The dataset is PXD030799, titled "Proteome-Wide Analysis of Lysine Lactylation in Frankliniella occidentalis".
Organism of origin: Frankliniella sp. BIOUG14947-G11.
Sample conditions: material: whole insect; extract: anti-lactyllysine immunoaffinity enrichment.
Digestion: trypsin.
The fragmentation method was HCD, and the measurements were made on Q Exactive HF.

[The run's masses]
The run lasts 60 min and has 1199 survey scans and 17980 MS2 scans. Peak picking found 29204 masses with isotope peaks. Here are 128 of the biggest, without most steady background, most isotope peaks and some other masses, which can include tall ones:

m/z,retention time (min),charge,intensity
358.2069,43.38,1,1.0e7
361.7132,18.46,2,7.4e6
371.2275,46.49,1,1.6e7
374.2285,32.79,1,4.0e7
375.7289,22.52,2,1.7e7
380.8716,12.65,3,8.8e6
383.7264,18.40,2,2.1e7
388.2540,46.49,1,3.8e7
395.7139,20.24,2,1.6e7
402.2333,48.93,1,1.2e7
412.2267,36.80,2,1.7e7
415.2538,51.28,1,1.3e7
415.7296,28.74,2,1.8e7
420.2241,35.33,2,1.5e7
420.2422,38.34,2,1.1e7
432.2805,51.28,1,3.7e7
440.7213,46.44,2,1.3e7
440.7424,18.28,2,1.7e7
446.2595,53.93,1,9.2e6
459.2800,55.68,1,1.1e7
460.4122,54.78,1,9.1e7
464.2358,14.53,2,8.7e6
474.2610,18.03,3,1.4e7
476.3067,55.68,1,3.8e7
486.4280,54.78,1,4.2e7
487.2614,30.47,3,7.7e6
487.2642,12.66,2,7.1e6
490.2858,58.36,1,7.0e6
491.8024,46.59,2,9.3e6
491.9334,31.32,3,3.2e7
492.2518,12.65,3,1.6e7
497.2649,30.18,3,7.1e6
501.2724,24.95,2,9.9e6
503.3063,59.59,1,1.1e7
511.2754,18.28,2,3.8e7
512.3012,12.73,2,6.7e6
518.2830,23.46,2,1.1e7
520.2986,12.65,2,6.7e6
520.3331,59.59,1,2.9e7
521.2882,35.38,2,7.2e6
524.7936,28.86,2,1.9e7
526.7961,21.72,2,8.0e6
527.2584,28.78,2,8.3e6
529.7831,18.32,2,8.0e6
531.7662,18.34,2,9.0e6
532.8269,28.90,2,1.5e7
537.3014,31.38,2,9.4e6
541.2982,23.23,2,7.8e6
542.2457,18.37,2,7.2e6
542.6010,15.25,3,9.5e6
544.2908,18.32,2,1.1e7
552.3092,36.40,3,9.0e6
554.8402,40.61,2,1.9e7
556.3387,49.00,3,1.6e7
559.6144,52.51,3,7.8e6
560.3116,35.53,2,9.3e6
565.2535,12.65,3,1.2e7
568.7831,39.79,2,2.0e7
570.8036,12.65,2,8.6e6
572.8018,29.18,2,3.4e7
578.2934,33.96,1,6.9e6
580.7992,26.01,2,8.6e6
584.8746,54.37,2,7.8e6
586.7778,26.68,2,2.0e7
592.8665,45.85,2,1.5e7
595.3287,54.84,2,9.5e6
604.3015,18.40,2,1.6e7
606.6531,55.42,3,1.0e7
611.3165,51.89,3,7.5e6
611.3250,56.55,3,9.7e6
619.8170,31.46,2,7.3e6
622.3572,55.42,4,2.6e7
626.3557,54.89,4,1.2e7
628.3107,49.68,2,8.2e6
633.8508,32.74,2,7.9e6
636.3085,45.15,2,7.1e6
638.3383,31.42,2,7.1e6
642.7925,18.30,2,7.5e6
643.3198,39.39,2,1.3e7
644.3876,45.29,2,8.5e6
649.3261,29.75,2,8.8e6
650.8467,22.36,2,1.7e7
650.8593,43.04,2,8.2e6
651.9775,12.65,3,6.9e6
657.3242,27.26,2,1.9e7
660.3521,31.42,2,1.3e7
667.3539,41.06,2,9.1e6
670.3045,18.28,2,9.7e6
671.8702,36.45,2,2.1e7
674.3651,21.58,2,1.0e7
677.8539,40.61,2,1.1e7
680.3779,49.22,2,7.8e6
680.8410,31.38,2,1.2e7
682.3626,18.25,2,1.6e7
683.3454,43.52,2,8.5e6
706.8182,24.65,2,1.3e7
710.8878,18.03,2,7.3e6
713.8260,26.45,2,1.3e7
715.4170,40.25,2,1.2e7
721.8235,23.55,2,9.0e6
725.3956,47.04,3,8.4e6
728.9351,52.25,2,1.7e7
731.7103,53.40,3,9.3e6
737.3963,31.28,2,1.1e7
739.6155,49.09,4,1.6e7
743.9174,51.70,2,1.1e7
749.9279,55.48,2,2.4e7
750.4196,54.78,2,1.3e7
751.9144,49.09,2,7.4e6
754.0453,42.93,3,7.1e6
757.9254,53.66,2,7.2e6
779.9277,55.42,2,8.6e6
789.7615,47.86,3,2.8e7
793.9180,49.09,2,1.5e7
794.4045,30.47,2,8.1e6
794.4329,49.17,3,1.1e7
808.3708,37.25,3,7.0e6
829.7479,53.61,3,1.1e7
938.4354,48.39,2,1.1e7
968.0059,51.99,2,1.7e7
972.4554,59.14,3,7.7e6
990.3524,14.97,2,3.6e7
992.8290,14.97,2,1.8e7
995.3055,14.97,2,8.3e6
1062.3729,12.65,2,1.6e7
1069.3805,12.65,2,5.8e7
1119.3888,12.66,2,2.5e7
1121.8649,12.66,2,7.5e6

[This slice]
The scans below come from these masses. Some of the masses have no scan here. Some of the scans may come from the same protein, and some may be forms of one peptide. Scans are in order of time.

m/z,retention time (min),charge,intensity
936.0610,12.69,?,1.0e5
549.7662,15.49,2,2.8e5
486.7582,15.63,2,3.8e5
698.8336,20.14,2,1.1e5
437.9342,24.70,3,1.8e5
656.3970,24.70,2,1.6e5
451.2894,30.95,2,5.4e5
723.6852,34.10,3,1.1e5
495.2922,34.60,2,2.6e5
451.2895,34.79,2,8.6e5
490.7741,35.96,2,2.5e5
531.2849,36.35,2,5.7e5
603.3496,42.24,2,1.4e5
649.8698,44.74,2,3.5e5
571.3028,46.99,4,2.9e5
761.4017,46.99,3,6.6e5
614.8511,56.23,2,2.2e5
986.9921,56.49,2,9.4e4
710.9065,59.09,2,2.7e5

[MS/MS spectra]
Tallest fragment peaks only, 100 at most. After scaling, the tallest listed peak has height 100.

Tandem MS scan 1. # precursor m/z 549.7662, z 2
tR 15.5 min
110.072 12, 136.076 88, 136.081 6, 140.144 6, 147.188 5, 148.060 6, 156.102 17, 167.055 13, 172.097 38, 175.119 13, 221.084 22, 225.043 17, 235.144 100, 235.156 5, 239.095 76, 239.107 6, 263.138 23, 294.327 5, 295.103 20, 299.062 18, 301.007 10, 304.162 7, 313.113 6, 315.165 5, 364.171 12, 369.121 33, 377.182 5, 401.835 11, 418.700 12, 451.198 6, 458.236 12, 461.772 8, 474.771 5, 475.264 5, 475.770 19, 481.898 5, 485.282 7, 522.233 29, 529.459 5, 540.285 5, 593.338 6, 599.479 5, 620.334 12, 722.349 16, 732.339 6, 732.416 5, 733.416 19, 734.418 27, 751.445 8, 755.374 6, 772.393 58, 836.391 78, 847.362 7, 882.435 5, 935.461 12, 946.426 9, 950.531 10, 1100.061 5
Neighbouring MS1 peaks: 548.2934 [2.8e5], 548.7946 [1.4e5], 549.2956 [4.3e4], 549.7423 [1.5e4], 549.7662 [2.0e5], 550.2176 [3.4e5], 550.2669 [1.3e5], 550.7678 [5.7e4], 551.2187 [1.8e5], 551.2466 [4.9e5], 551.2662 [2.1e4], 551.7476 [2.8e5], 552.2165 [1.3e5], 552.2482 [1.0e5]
Rank 1: YVNK[+72.0211]AM[+15.9949]ER (probable, 90%)
Labelled peaks:
175.119: y1 +R
304.162: y2 +E
451.198: y3 +M[+15.9949]
522.233: y4 +A
722.349: y5 +K[+72.0211]
836.391: y6 +N
418.700: y6^2+
935.461: y7 +V
263.138: b2 +YV
377.182: b3 +N
458.236: y4-64
772.393: y6-64
235.144: a2
136.076: imm(Y)

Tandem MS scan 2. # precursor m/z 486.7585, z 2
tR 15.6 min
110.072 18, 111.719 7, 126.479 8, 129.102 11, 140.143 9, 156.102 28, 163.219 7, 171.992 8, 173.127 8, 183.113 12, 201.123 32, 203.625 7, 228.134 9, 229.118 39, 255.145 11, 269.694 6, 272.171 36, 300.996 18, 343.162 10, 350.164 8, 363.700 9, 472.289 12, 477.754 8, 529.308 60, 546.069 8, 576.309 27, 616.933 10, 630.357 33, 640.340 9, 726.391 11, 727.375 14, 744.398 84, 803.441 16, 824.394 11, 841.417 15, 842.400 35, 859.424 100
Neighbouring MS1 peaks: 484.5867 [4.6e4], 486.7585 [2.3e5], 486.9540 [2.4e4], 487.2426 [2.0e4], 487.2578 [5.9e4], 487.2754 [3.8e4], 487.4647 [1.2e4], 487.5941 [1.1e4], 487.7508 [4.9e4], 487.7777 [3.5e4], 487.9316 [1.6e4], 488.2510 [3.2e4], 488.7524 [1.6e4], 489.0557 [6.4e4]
Rank 1: IDNTGK[+72.0211]PR (probable, 90%)
Labelled peaks:
272.171: y2 +PR
472.289: y3 +K[+72.0211]
529.308: y4 +G
630.357: y5 +T
744.398: y6 +N
859.424: y7 +D
229.118: b2 +ID
343.162: b3 +N
255.145: y2-17
726.391: y6-18
727.375: y6-17
363.700: y6-18^2+
841.417: y7-18
842.400: y7-17
201.123: a2
477.754: precursor-18^2+

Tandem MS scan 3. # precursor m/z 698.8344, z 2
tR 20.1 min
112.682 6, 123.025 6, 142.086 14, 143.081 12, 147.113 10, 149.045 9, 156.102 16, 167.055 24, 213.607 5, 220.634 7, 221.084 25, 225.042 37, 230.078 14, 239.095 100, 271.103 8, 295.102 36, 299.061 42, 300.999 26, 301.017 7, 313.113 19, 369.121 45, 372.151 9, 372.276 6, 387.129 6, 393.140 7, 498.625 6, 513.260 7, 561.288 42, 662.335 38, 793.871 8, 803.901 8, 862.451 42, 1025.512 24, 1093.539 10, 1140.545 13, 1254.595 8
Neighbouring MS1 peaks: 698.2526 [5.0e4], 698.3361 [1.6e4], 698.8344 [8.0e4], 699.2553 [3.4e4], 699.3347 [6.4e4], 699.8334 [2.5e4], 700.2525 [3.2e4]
Rank 1: AANDYK[+72.0211]TPSTEK (probable, 90%)
Labelled peaks:
147.113: y1 +K
561.288: y5
662.335: y6 +T
862.451: y7 +K[+72.0211]
1025.512: y8 +Y
513.260: y8^2+
1140.545: y9 +D
1254.595: y10 +N
143.081: b2 +AA
372.151: b4 +ND
393.140: int. NDY

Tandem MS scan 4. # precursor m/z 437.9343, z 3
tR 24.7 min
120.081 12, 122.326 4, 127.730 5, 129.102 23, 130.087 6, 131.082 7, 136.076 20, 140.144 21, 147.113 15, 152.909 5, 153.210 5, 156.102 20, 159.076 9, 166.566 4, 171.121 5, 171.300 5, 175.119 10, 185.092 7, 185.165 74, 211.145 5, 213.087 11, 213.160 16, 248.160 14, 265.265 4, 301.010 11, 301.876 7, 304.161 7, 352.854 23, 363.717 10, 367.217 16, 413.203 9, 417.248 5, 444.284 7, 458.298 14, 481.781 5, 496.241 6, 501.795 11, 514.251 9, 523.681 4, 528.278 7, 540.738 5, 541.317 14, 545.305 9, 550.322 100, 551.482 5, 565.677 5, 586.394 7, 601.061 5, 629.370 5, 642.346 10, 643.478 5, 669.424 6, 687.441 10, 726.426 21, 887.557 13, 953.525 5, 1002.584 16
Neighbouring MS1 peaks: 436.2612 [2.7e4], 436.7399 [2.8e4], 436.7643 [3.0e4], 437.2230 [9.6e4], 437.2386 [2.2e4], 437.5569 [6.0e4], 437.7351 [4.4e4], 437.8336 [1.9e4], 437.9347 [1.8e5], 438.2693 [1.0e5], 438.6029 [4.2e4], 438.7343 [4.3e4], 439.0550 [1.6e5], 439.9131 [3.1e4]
Rank 1: VIPDK[+72.0211]TKPITK (probable, 90%)
Labelled peaks:
147.113: y1 +K
248.160: y2 +T
458.298: y4 +PI
586.394: y5 +K
687.441: y6 +T
887.557: y7 +K[+72.0211]
444.284: y7^2+
1002.584: y8 +D
501.795: y8^2+
550.322: y9^2+ +P
367.217: y9^3+
213.160: b2 +VI
129.102: y1-18
130.087: y1-17
669.424: y6-18
541.317: y9-18^2+
185.165: a2
185.092: int. PD-28
211.145: int. IP
213.087: int. PD
413.203: int. PDK[+72.0211]
514.251: int. PDK[+72.0211]T
642.346: int. PDK[+72.0211]TK

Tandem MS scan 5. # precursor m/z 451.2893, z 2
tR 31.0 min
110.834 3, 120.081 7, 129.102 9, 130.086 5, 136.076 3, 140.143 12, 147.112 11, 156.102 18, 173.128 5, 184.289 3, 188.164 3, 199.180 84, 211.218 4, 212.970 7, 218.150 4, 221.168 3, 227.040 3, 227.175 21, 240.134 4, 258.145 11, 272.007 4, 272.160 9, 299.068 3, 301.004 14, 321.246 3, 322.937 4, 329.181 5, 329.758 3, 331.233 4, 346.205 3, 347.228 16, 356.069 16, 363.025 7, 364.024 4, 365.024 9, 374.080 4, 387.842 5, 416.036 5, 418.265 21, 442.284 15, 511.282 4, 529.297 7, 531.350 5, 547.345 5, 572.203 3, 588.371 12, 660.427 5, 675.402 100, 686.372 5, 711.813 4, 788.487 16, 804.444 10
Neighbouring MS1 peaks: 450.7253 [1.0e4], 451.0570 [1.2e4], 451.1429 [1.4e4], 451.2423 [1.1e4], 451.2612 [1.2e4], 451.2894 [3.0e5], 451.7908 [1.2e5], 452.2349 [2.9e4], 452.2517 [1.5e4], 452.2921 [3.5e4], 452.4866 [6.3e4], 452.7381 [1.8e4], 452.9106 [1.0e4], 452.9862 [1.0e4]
Rank 1: LLSGIAK[+72.0211]K (probable, 90%)
Labelled peaks:
147.112: y1 +K
347.228: y2 +K[+72.0211]
418.265: y3 +A
531.350: y4 +I
588.371: y5 +G
675.402: y6 +S
788.487: y7 +L
227.175: b2 +LL
129.102: y1-18
130.086: y1-17
199.180: a2
442.284: precursor-18^2+
240.134: int. LSG-18
258.145: int. LSG
272.160: int. AK[+72.0211]
329.181: int. SGIA

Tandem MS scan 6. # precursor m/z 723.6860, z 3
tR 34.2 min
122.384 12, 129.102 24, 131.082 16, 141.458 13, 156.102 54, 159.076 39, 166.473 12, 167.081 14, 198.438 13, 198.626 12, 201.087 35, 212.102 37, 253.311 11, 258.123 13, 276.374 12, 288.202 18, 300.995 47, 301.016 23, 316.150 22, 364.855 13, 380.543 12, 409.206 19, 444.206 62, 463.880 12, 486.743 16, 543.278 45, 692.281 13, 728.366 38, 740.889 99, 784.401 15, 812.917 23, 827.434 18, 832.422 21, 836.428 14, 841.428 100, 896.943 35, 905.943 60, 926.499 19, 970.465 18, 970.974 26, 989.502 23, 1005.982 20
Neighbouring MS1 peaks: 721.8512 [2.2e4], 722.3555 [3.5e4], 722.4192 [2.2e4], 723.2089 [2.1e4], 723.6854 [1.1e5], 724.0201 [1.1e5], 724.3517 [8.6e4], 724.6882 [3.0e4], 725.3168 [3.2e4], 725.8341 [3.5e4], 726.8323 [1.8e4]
Rank 1: ASAEEGGSPK[+72.0211]EQVVSHSELR (probable, 85%)
Labelled peaks:
288.202: y2 +LR
728.366: y6
827.434: y7 +V
926.499: y8 +V
740.889: y12^2+
784.401: y13^2+ +S
812.917: y14^2+ +G
841.428: y15^2+ +G
905.943: y16^2+ +E
970.465: y17^2+ +E
1005.982: y18^2+ +A
159.076: b2 +AS
832.422: y15-18^2+
896.943: y16-18^2+
212.102: b3-18
131.082: a2
201.087: int. AE
970.974: y17^2+ isotope

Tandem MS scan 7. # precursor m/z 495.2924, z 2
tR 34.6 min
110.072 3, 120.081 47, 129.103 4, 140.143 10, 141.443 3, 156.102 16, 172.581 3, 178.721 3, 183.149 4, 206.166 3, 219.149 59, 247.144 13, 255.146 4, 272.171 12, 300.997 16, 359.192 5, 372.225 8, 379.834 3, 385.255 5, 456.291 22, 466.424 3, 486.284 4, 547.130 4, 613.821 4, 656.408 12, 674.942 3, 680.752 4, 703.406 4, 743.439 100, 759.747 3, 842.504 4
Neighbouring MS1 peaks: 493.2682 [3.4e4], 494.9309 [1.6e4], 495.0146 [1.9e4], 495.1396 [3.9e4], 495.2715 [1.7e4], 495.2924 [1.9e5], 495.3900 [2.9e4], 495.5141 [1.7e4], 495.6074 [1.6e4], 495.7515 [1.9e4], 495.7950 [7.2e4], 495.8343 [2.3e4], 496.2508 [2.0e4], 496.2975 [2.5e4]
Rank 1: FVSK[+72.0211]ALPR (probable, 90%)
Labelled peaks:
272.171: y2 +PR
385.255: y3 +L
456.291: y4 +A
656.408: y5 +K[+72.0211]
743.439: y6 +S
372.225: y6^2+
842.504: y7 +V
247.144: b2 +FV
255.146: y2-17
219.149: a2
486.284: precursor-18^2+
359.192: int. SK[+72.0211]A
120.081: imm(F)

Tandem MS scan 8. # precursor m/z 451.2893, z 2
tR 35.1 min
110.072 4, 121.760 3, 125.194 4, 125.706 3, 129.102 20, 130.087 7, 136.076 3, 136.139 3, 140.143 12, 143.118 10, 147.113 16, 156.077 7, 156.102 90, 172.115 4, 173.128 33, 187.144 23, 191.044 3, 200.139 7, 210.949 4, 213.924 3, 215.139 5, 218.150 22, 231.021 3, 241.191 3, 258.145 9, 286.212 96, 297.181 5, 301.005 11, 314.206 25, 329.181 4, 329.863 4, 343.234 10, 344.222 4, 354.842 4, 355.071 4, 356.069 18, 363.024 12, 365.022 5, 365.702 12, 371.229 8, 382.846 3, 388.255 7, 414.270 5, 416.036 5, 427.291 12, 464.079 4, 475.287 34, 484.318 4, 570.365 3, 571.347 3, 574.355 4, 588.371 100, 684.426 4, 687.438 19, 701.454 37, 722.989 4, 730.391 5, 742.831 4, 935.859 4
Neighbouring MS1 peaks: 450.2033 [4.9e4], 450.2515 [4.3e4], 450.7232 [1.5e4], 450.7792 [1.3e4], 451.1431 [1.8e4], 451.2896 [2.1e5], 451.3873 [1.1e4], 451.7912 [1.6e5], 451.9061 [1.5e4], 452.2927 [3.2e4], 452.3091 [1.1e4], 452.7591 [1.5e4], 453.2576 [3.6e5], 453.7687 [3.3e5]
Rank 1: K[+72.0211]LLSGIAK (probable, 90%)
Labelled peaks:
147.113: y1 +K
218.150: y2 +A
388.255: y4 +GI
475.287: y5 +S
588.371: y6 +L
701.454: y7 +L
314.206: b2 +K[+72.0211]L
427.291: b3 +L
571.347: b5 +SG
684.426: b6 +I
129.102: y1-18
130.087: y1-17
200.139: y2-18
371.229: y4-17
570.365: y6-18
297.181: b2-17
173.128: a1
286.212: a2
258.145: int. LSG
329.181: int. SGIA

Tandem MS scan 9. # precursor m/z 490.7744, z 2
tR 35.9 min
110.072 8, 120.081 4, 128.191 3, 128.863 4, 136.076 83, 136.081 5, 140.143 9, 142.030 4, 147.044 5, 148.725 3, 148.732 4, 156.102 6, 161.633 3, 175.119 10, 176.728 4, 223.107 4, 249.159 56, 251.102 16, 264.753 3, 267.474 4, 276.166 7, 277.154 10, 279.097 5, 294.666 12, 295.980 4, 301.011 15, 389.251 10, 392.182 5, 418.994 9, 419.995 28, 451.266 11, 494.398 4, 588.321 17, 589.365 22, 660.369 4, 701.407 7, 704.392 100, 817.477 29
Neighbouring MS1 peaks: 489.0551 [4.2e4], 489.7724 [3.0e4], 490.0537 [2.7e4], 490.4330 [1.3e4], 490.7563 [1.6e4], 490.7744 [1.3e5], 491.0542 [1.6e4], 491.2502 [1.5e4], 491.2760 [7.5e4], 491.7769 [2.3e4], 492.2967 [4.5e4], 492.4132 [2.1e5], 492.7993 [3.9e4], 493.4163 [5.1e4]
Rank 1: YLDK[+72.0211]LTR (probable, 90%)
Labelled peaks:
175.119: y1 +R
276.166: y2 +T
389.251: y3 +L
589.365: y4 +K[+72.0211]
704.392: y5 +D
817.477: y6 +L
277.154: b2 +YL
392.182: b3 +D
249.159: a2
136.076: imm(Y)

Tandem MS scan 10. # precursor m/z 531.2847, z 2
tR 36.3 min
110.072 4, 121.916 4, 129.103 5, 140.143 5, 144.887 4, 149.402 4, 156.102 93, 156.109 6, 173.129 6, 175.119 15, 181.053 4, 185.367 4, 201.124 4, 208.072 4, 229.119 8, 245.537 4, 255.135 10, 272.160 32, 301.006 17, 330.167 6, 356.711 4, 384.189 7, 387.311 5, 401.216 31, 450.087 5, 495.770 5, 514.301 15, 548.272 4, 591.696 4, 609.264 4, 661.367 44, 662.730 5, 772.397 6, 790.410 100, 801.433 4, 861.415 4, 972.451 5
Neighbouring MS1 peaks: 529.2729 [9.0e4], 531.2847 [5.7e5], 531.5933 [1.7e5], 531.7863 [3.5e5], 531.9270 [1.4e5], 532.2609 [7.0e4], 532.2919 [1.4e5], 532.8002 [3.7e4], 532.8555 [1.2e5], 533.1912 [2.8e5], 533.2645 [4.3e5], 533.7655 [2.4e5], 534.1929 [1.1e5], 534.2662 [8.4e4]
Rank 1: AK[+72.0211]EFLPER (probable, 90%)
Labelled peaks:
175.119: y1 +R
401.216: y3 +PE
514.301: y4 +L
790.410: y6 +EF
495.770: y7^2+ +K[+72.0211]
272.160: b2 +AK[+72.0211]
548.272: b4 +EF
661.367: b5 +L
384.189: y3-17
772.397: y6-18
255.135: b2-17
330.167: int. K[+72.0211]E

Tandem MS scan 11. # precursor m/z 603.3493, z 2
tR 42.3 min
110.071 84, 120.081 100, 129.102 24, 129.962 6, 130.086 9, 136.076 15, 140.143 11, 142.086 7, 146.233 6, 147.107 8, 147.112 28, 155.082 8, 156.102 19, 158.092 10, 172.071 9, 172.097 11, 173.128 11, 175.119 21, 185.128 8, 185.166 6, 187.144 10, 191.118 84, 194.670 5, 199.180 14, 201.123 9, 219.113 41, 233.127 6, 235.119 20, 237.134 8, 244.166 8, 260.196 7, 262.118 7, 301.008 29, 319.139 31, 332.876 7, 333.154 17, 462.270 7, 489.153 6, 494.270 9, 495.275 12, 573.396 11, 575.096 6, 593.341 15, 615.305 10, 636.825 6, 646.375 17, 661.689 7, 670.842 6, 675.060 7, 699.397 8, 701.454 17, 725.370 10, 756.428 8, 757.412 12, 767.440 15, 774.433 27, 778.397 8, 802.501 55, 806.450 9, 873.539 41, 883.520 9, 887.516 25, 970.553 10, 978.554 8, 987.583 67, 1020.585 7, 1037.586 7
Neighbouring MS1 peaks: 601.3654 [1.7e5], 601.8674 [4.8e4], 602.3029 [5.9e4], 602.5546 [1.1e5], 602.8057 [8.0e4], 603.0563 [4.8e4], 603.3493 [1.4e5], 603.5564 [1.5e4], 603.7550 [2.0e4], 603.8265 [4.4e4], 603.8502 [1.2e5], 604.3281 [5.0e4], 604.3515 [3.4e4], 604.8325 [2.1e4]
Rank 1: AFNATQK[+72.0211]LLK (probable, 90%)
Labelled peaks:
147.112: y1 +K
260.196: y2 +L
573.396: y4 +K[+72.0211]L
701.454: y5 +Q
802.501: y6 +T
873.539: y7 +A
987.583: y8 +N
219.113: b2 +AF
333.154: b3 +N
129.102: y1-18
130.086: y1-17
970.553: y8-17
191.118: a2
262.118: int. FN
120.081: imm(F)

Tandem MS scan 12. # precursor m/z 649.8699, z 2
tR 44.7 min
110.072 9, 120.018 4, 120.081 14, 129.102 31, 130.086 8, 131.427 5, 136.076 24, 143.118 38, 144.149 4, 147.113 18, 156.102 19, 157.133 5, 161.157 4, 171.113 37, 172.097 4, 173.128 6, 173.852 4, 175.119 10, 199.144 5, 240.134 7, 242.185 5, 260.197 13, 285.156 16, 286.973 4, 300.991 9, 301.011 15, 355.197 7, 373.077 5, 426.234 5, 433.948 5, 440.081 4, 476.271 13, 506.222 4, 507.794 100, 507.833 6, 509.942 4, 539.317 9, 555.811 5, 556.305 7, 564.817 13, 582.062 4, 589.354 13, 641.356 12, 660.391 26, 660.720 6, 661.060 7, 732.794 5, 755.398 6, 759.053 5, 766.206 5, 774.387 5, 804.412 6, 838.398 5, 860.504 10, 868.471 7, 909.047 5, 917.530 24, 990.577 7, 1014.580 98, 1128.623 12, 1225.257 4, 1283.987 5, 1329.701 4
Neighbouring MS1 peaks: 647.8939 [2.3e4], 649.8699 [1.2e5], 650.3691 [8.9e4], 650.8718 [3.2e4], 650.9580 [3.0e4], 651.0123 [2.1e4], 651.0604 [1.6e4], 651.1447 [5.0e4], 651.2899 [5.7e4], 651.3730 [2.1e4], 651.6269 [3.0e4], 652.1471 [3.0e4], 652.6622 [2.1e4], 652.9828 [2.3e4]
Rank 1: GLNPGK[+72.0211]AISEIK (probable, 90%)
Labelled peaks:
147.113: y1 +K
260.197: y2 +I
476.271: y4 +SE
589.354: y5 +I
660.391: y6 +A
860.504: y7 +K[+72.0211]
917.530: y8 +G
1014.580: y9 +P
507.794: y9^2+
1128.623: y10 +N
564.817: y10^2+
171.113: b2 +GL
285.156: b3 +N
129.102: y1-18
130.086: y1-17
242.185: y2-18
555.811: y10-18^2+
556.305: y10-17^2+
143.118: a2
641.356: precursor-17^2+
355.197: int. PGK[+72.0211]
426.234: int. PGK[+72.0211]A
539.317: int. PGK[+72.0211]AI

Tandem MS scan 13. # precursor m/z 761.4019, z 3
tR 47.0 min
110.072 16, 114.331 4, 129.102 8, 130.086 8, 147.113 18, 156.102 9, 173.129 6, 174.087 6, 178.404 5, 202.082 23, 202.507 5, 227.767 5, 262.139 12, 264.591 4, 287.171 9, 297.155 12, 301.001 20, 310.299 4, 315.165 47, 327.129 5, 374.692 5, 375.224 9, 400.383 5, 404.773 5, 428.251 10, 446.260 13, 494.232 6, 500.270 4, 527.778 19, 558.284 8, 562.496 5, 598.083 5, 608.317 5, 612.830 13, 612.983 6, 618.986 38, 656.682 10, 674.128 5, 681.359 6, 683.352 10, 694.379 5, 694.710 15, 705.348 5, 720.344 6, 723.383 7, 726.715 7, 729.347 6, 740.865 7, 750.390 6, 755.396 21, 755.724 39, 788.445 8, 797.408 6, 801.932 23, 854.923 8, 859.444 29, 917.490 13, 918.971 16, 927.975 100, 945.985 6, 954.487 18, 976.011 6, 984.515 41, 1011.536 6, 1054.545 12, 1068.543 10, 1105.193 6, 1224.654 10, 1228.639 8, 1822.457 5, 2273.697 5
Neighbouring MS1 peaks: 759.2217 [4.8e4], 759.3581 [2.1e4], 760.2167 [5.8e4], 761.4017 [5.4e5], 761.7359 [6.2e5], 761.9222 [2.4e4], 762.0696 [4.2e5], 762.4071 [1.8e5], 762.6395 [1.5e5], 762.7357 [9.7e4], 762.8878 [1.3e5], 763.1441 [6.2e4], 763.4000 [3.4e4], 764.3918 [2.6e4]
Rank 1: NSLIHDGLAHGLHEAAK[+72.0211]ALDK (probable, 85%)
Labelled peaks:
147.113: y1 +K
262.139: y2 +D
375.224: y3 +L
446.260: y4 +A
788.445: y7 +AAK[+72.0211]
917.490: y8 +E
1054.545: y9 +H
527.778: y9^2+
1224.654: y11 +GL
612.830: y11^2+
681.359: y12^2+ +H
801.932: y15^2+ +GLA
859.444: y16^2+ +D
927.975: y17^2+ +H
984.515: y18^2+ +I
656.682: y18^3+
694.379: y19^3+ +L
723.383: y20^3+ +S
202.082: b2 +NS
315.165: b3 +L
428.251: b4 +I
558.284: b11^2+
1228.639: b12 +L
683.352: b13^2+ +H
918.971: b17^2+
954.487: b18^2+ +A
1068.543: b20^2+ +LD
129.102: y1-18
130.086: y1-17
976.011: y18-17^2+
297.155: b3-18
174.087: a2
287.171: a3
755.396: precursor-18^3+
755.724: precursor-17^3+
500.270: int. K[+72.0211]ALD
110.072: imm(H)

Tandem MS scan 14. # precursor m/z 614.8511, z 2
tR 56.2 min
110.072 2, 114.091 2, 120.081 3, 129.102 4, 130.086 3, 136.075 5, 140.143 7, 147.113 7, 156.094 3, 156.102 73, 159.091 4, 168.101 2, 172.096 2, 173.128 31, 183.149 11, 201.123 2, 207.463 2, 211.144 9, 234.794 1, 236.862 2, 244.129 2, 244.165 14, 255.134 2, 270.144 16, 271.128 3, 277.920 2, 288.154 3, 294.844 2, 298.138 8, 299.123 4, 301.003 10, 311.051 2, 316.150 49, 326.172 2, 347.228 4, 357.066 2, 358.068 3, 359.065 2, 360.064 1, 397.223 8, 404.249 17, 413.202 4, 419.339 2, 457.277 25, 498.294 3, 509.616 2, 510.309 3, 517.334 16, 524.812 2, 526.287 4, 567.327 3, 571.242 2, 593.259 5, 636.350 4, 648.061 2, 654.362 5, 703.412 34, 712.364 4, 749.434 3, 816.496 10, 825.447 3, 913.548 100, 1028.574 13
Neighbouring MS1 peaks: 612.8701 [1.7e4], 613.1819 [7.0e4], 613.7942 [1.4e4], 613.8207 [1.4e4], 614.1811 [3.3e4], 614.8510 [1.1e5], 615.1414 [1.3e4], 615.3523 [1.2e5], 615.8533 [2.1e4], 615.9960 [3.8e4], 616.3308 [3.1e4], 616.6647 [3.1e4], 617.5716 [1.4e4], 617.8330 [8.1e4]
Rank 1: K[+72.0211]DPLWIGSIK (probable, 90%)
Labelled peaks:
147.113: y1 +K
347.228: y3 +SI
404.249: y4 +G
517.334: y5 +I
703.412: y6 +W
816.496: y7 +L
913.548: y8 +P
457.277: y8^2+
1028.574: y9 +D
316.150: b2 +K[+72.0211]D
413.202: b3 +P
526.287: b4 +L
712.364: b5 +W
825.447: b6 +I
129.102: y1-18
130.086: y1-17
298.138: b2-18
299.123: b2-17
173.128: a1
288.154: a2
498.294: a4
183.149: int. PL-28
201.123: int. SI
211.144: int. PL
326.172: int. DPL
397.223: int. PLW
510.309: int. PLWI
567.327: int. PLWIG
654.362: int. PLWIGS
159.091: imm(W)

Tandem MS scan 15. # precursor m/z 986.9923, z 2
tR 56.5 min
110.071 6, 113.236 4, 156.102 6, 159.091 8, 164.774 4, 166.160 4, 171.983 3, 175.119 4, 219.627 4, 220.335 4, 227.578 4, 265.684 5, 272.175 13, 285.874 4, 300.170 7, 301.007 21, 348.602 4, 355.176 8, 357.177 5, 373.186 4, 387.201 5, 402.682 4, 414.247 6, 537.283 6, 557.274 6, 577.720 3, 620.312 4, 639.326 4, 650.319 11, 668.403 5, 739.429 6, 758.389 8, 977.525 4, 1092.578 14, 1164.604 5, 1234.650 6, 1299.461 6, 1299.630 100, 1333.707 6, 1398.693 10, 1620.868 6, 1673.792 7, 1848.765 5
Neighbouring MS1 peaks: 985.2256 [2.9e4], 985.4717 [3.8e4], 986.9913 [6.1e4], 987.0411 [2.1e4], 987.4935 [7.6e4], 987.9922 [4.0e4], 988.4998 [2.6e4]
Rank 1: WLSTSVPEK[+72.0211]DWASPAAR (outside chance, 35%)
Labelled peaks:
175.119: y1 +R
414.247: y4 +PAA
758.389: y7 +WAS
1299.630: y11
650.319: y11^2+
1398.693: y12 +V
1673.792: y15 +STS
300.170: b2 +WL
387.201: b3 +S
557.274: b5-18
272.175: a2
159.091: imm(W)

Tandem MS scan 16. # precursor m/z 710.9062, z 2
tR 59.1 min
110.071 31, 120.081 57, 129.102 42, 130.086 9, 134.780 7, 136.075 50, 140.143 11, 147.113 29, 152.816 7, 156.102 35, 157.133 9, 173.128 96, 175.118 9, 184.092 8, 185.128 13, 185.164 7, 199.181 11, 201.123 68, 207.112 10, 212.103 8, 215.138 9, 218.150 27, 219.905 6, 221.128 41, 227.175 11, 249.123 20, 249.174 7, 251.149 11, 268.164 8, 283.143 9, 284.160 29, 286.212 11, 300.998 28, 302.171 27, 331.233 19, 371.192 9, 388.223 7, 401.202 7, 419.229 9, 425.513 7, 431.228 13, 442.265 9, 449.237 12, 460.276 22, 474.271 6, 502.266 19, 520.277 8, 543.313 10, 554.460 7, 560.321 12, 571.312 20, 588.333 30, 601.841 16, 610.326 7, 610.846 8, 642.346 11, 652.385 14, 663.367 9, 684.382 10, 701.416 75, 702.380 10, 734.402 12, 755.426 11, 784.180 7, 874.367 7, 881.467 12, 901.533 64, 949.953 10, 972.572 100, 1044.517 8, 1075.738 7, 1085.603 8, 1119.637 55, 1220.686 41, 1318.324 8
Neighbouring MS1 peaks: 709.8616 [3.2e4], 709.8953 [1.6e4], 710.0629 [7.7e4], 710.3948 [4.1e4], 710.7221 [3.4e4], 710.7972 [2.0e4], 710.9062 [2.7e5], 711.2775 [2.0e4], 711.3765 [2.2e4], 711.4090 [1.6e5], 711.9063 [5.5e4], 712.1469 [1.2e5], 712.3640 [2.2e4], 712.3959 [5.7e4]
Rank 1: SLTFAK[+72.0211]LQEIAK (probable, 90%)
Labelled peaks:
147.113: y1 +K
218.150: y2 +A
331.233: y3 +I
460.276: y4 +E
588.333: y5 +Q
701.416: y6 +L
901.533: y7 +K[+72.0211]
972.572: y8 +A
1119.637: y9 +F
560.321: y9^2+
1220.686: y10 +T
610.846: y10^2+
201.123: b2 +SL
302.171: b3 +T
449.237: b4 +F
520.277: b5 +A
129.102: y1-18
130.086: y1-17
442.265: y4-18
571.312: y5-17
601.841: y10-18^2+
284.160: b3-18
431.228: b4-18
502.266: b5-18
173.128: a2
157.133: int. IA-28
185.128: int. IA
215.138: int. LT
221.128: int. TF-28
249.123: int. TF
371.192: int. LQE
419.229: int. FAK[+72.0211]
120.081: imm(F)

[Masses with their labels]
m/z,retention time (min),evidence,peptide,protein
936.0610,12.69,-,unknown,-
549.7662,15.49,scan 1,YVNK[+72.0211]AM[+15.9949]ER,Probable cytochrome P450 49a1 (A0A9C6XTY3)
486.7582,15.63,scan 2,IDNTGK[+72.0211]PR,40S ribosomal protein S12 (A0A6J1SSW2)
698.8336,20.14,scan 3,AANDYK[+72.0211]TPSTEK,Fatty acid synthase (A0A9C6XB73)
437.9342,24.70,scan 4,VIPDK[+72.0211]TKPITK,Probable cytochrome P450 49a1 (A0A9C6XTY3)
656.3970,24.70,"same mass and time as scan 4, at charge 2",VIPDK[+72.0211]TKPITK,Probable cytochrome P450 49a1 (A0A9C6XTY3)
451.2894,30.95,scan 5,LLSGIAK[+72.0211]K,"Succinate dehydrogenase [ubiquinone] iron-sulfur subunit, mitochondrial (A0A6J1RSM6)"
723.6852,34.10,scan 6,ASAEEGGSPK[+72.0211]EQVVSHSELR,Fatty acid synthase (A0A9C6XB73)
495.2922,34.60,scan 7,FVSK[+72.0211]ALPR,Fatty acid synthase (A0A9C6XB73)
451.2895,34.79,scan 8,K[+72.0211]LLSGIAK,"Succinate dehydrogenase [ubiquinone] iron-sulfur subunit, mitochondrial (A0A6J1RSM6)"
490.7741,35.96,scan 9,YLDK[+72.0211]LTR,Fatty acid synthase (A0A9C6XB73)
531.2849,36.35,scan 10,AK[+72.0211]EFLPER,Probable cytochrome P450 49a1 (A0A9C6XTY3)
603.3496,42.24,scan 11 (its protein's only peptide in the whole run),AFNATQK[+72.0211]LLK,Phosphoribosylformylglycinamidine synthase (A0A6J1RZ23) (rests on one peptide)
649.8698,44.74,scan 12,GLNPGK[+72.0211]AISEIK,"Succinate dehydrogenase [ubiquinone] iron-sulfur subunit, mitochondrial (A0A6J1RSM6)"
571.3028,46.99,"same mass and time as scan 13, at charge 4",NSLIHDGLAHGLHEAAK[+72.0211]ALDK,40S ribosomal protein S12 (A0A6J1SSW2)
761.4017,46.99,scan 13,NSLIHDGLAHGLHEAAK[+72.0211]ALDK,40S ribosomal protein S12 (A0A6J1SSW2)
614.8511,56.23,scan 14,K[+72.0211]DPLWIGSIK,Fatty acid synthase (A0A9C6XB73)
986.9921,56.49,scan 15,WLSTSVPEK[+72.0211]DWASPAAR (only a guess),"Fatty acid synthase (A0A9C6XB73), if the peptide is right"
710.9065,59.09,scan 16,SLTFAK[+72.0211]LQEIAK,Fatty acid synthase (A0A9C6XB73)

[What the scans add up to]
- Scans 1, 4 and 10: 3 peptides of Probable cytochrome P450 49a1 (LOC113207095, A0A9C6XTY3, Frankliniella occidentalis). These scans cover residues 284-291, 364-374 and 438-445 of its 523 residues.
- Scans 2 and 13: 2 peptides of 40S ribosomal protein S12 (LOC113208694, A0A6J1SSW2, Frankliniella occidentalis). These scans cover residues 32-52 and 102-109 of its 142 residues.
- Scans 3, 6, 7, 9, 14 and 16: 6 peptides of Fatty acid synthase (LOC113217410, A0A9C6XB73, Frankliniella occidentalis). These scans cover residues 347-356, 717-724, 1906-1912, 2084-2115 and 2334-2345 of its 2429 residues. Scan 15 may belong here too.
- Scans 5, 8 and 12: 3 peptides of Succinate dehydrogenase [ubiquinone] iron-sulfur subunit, mitochondrial (LOC113202062, A0A6J1RSM6, Frankliniella occidentalis). These scans cover residues 247-267 of its 279 residues.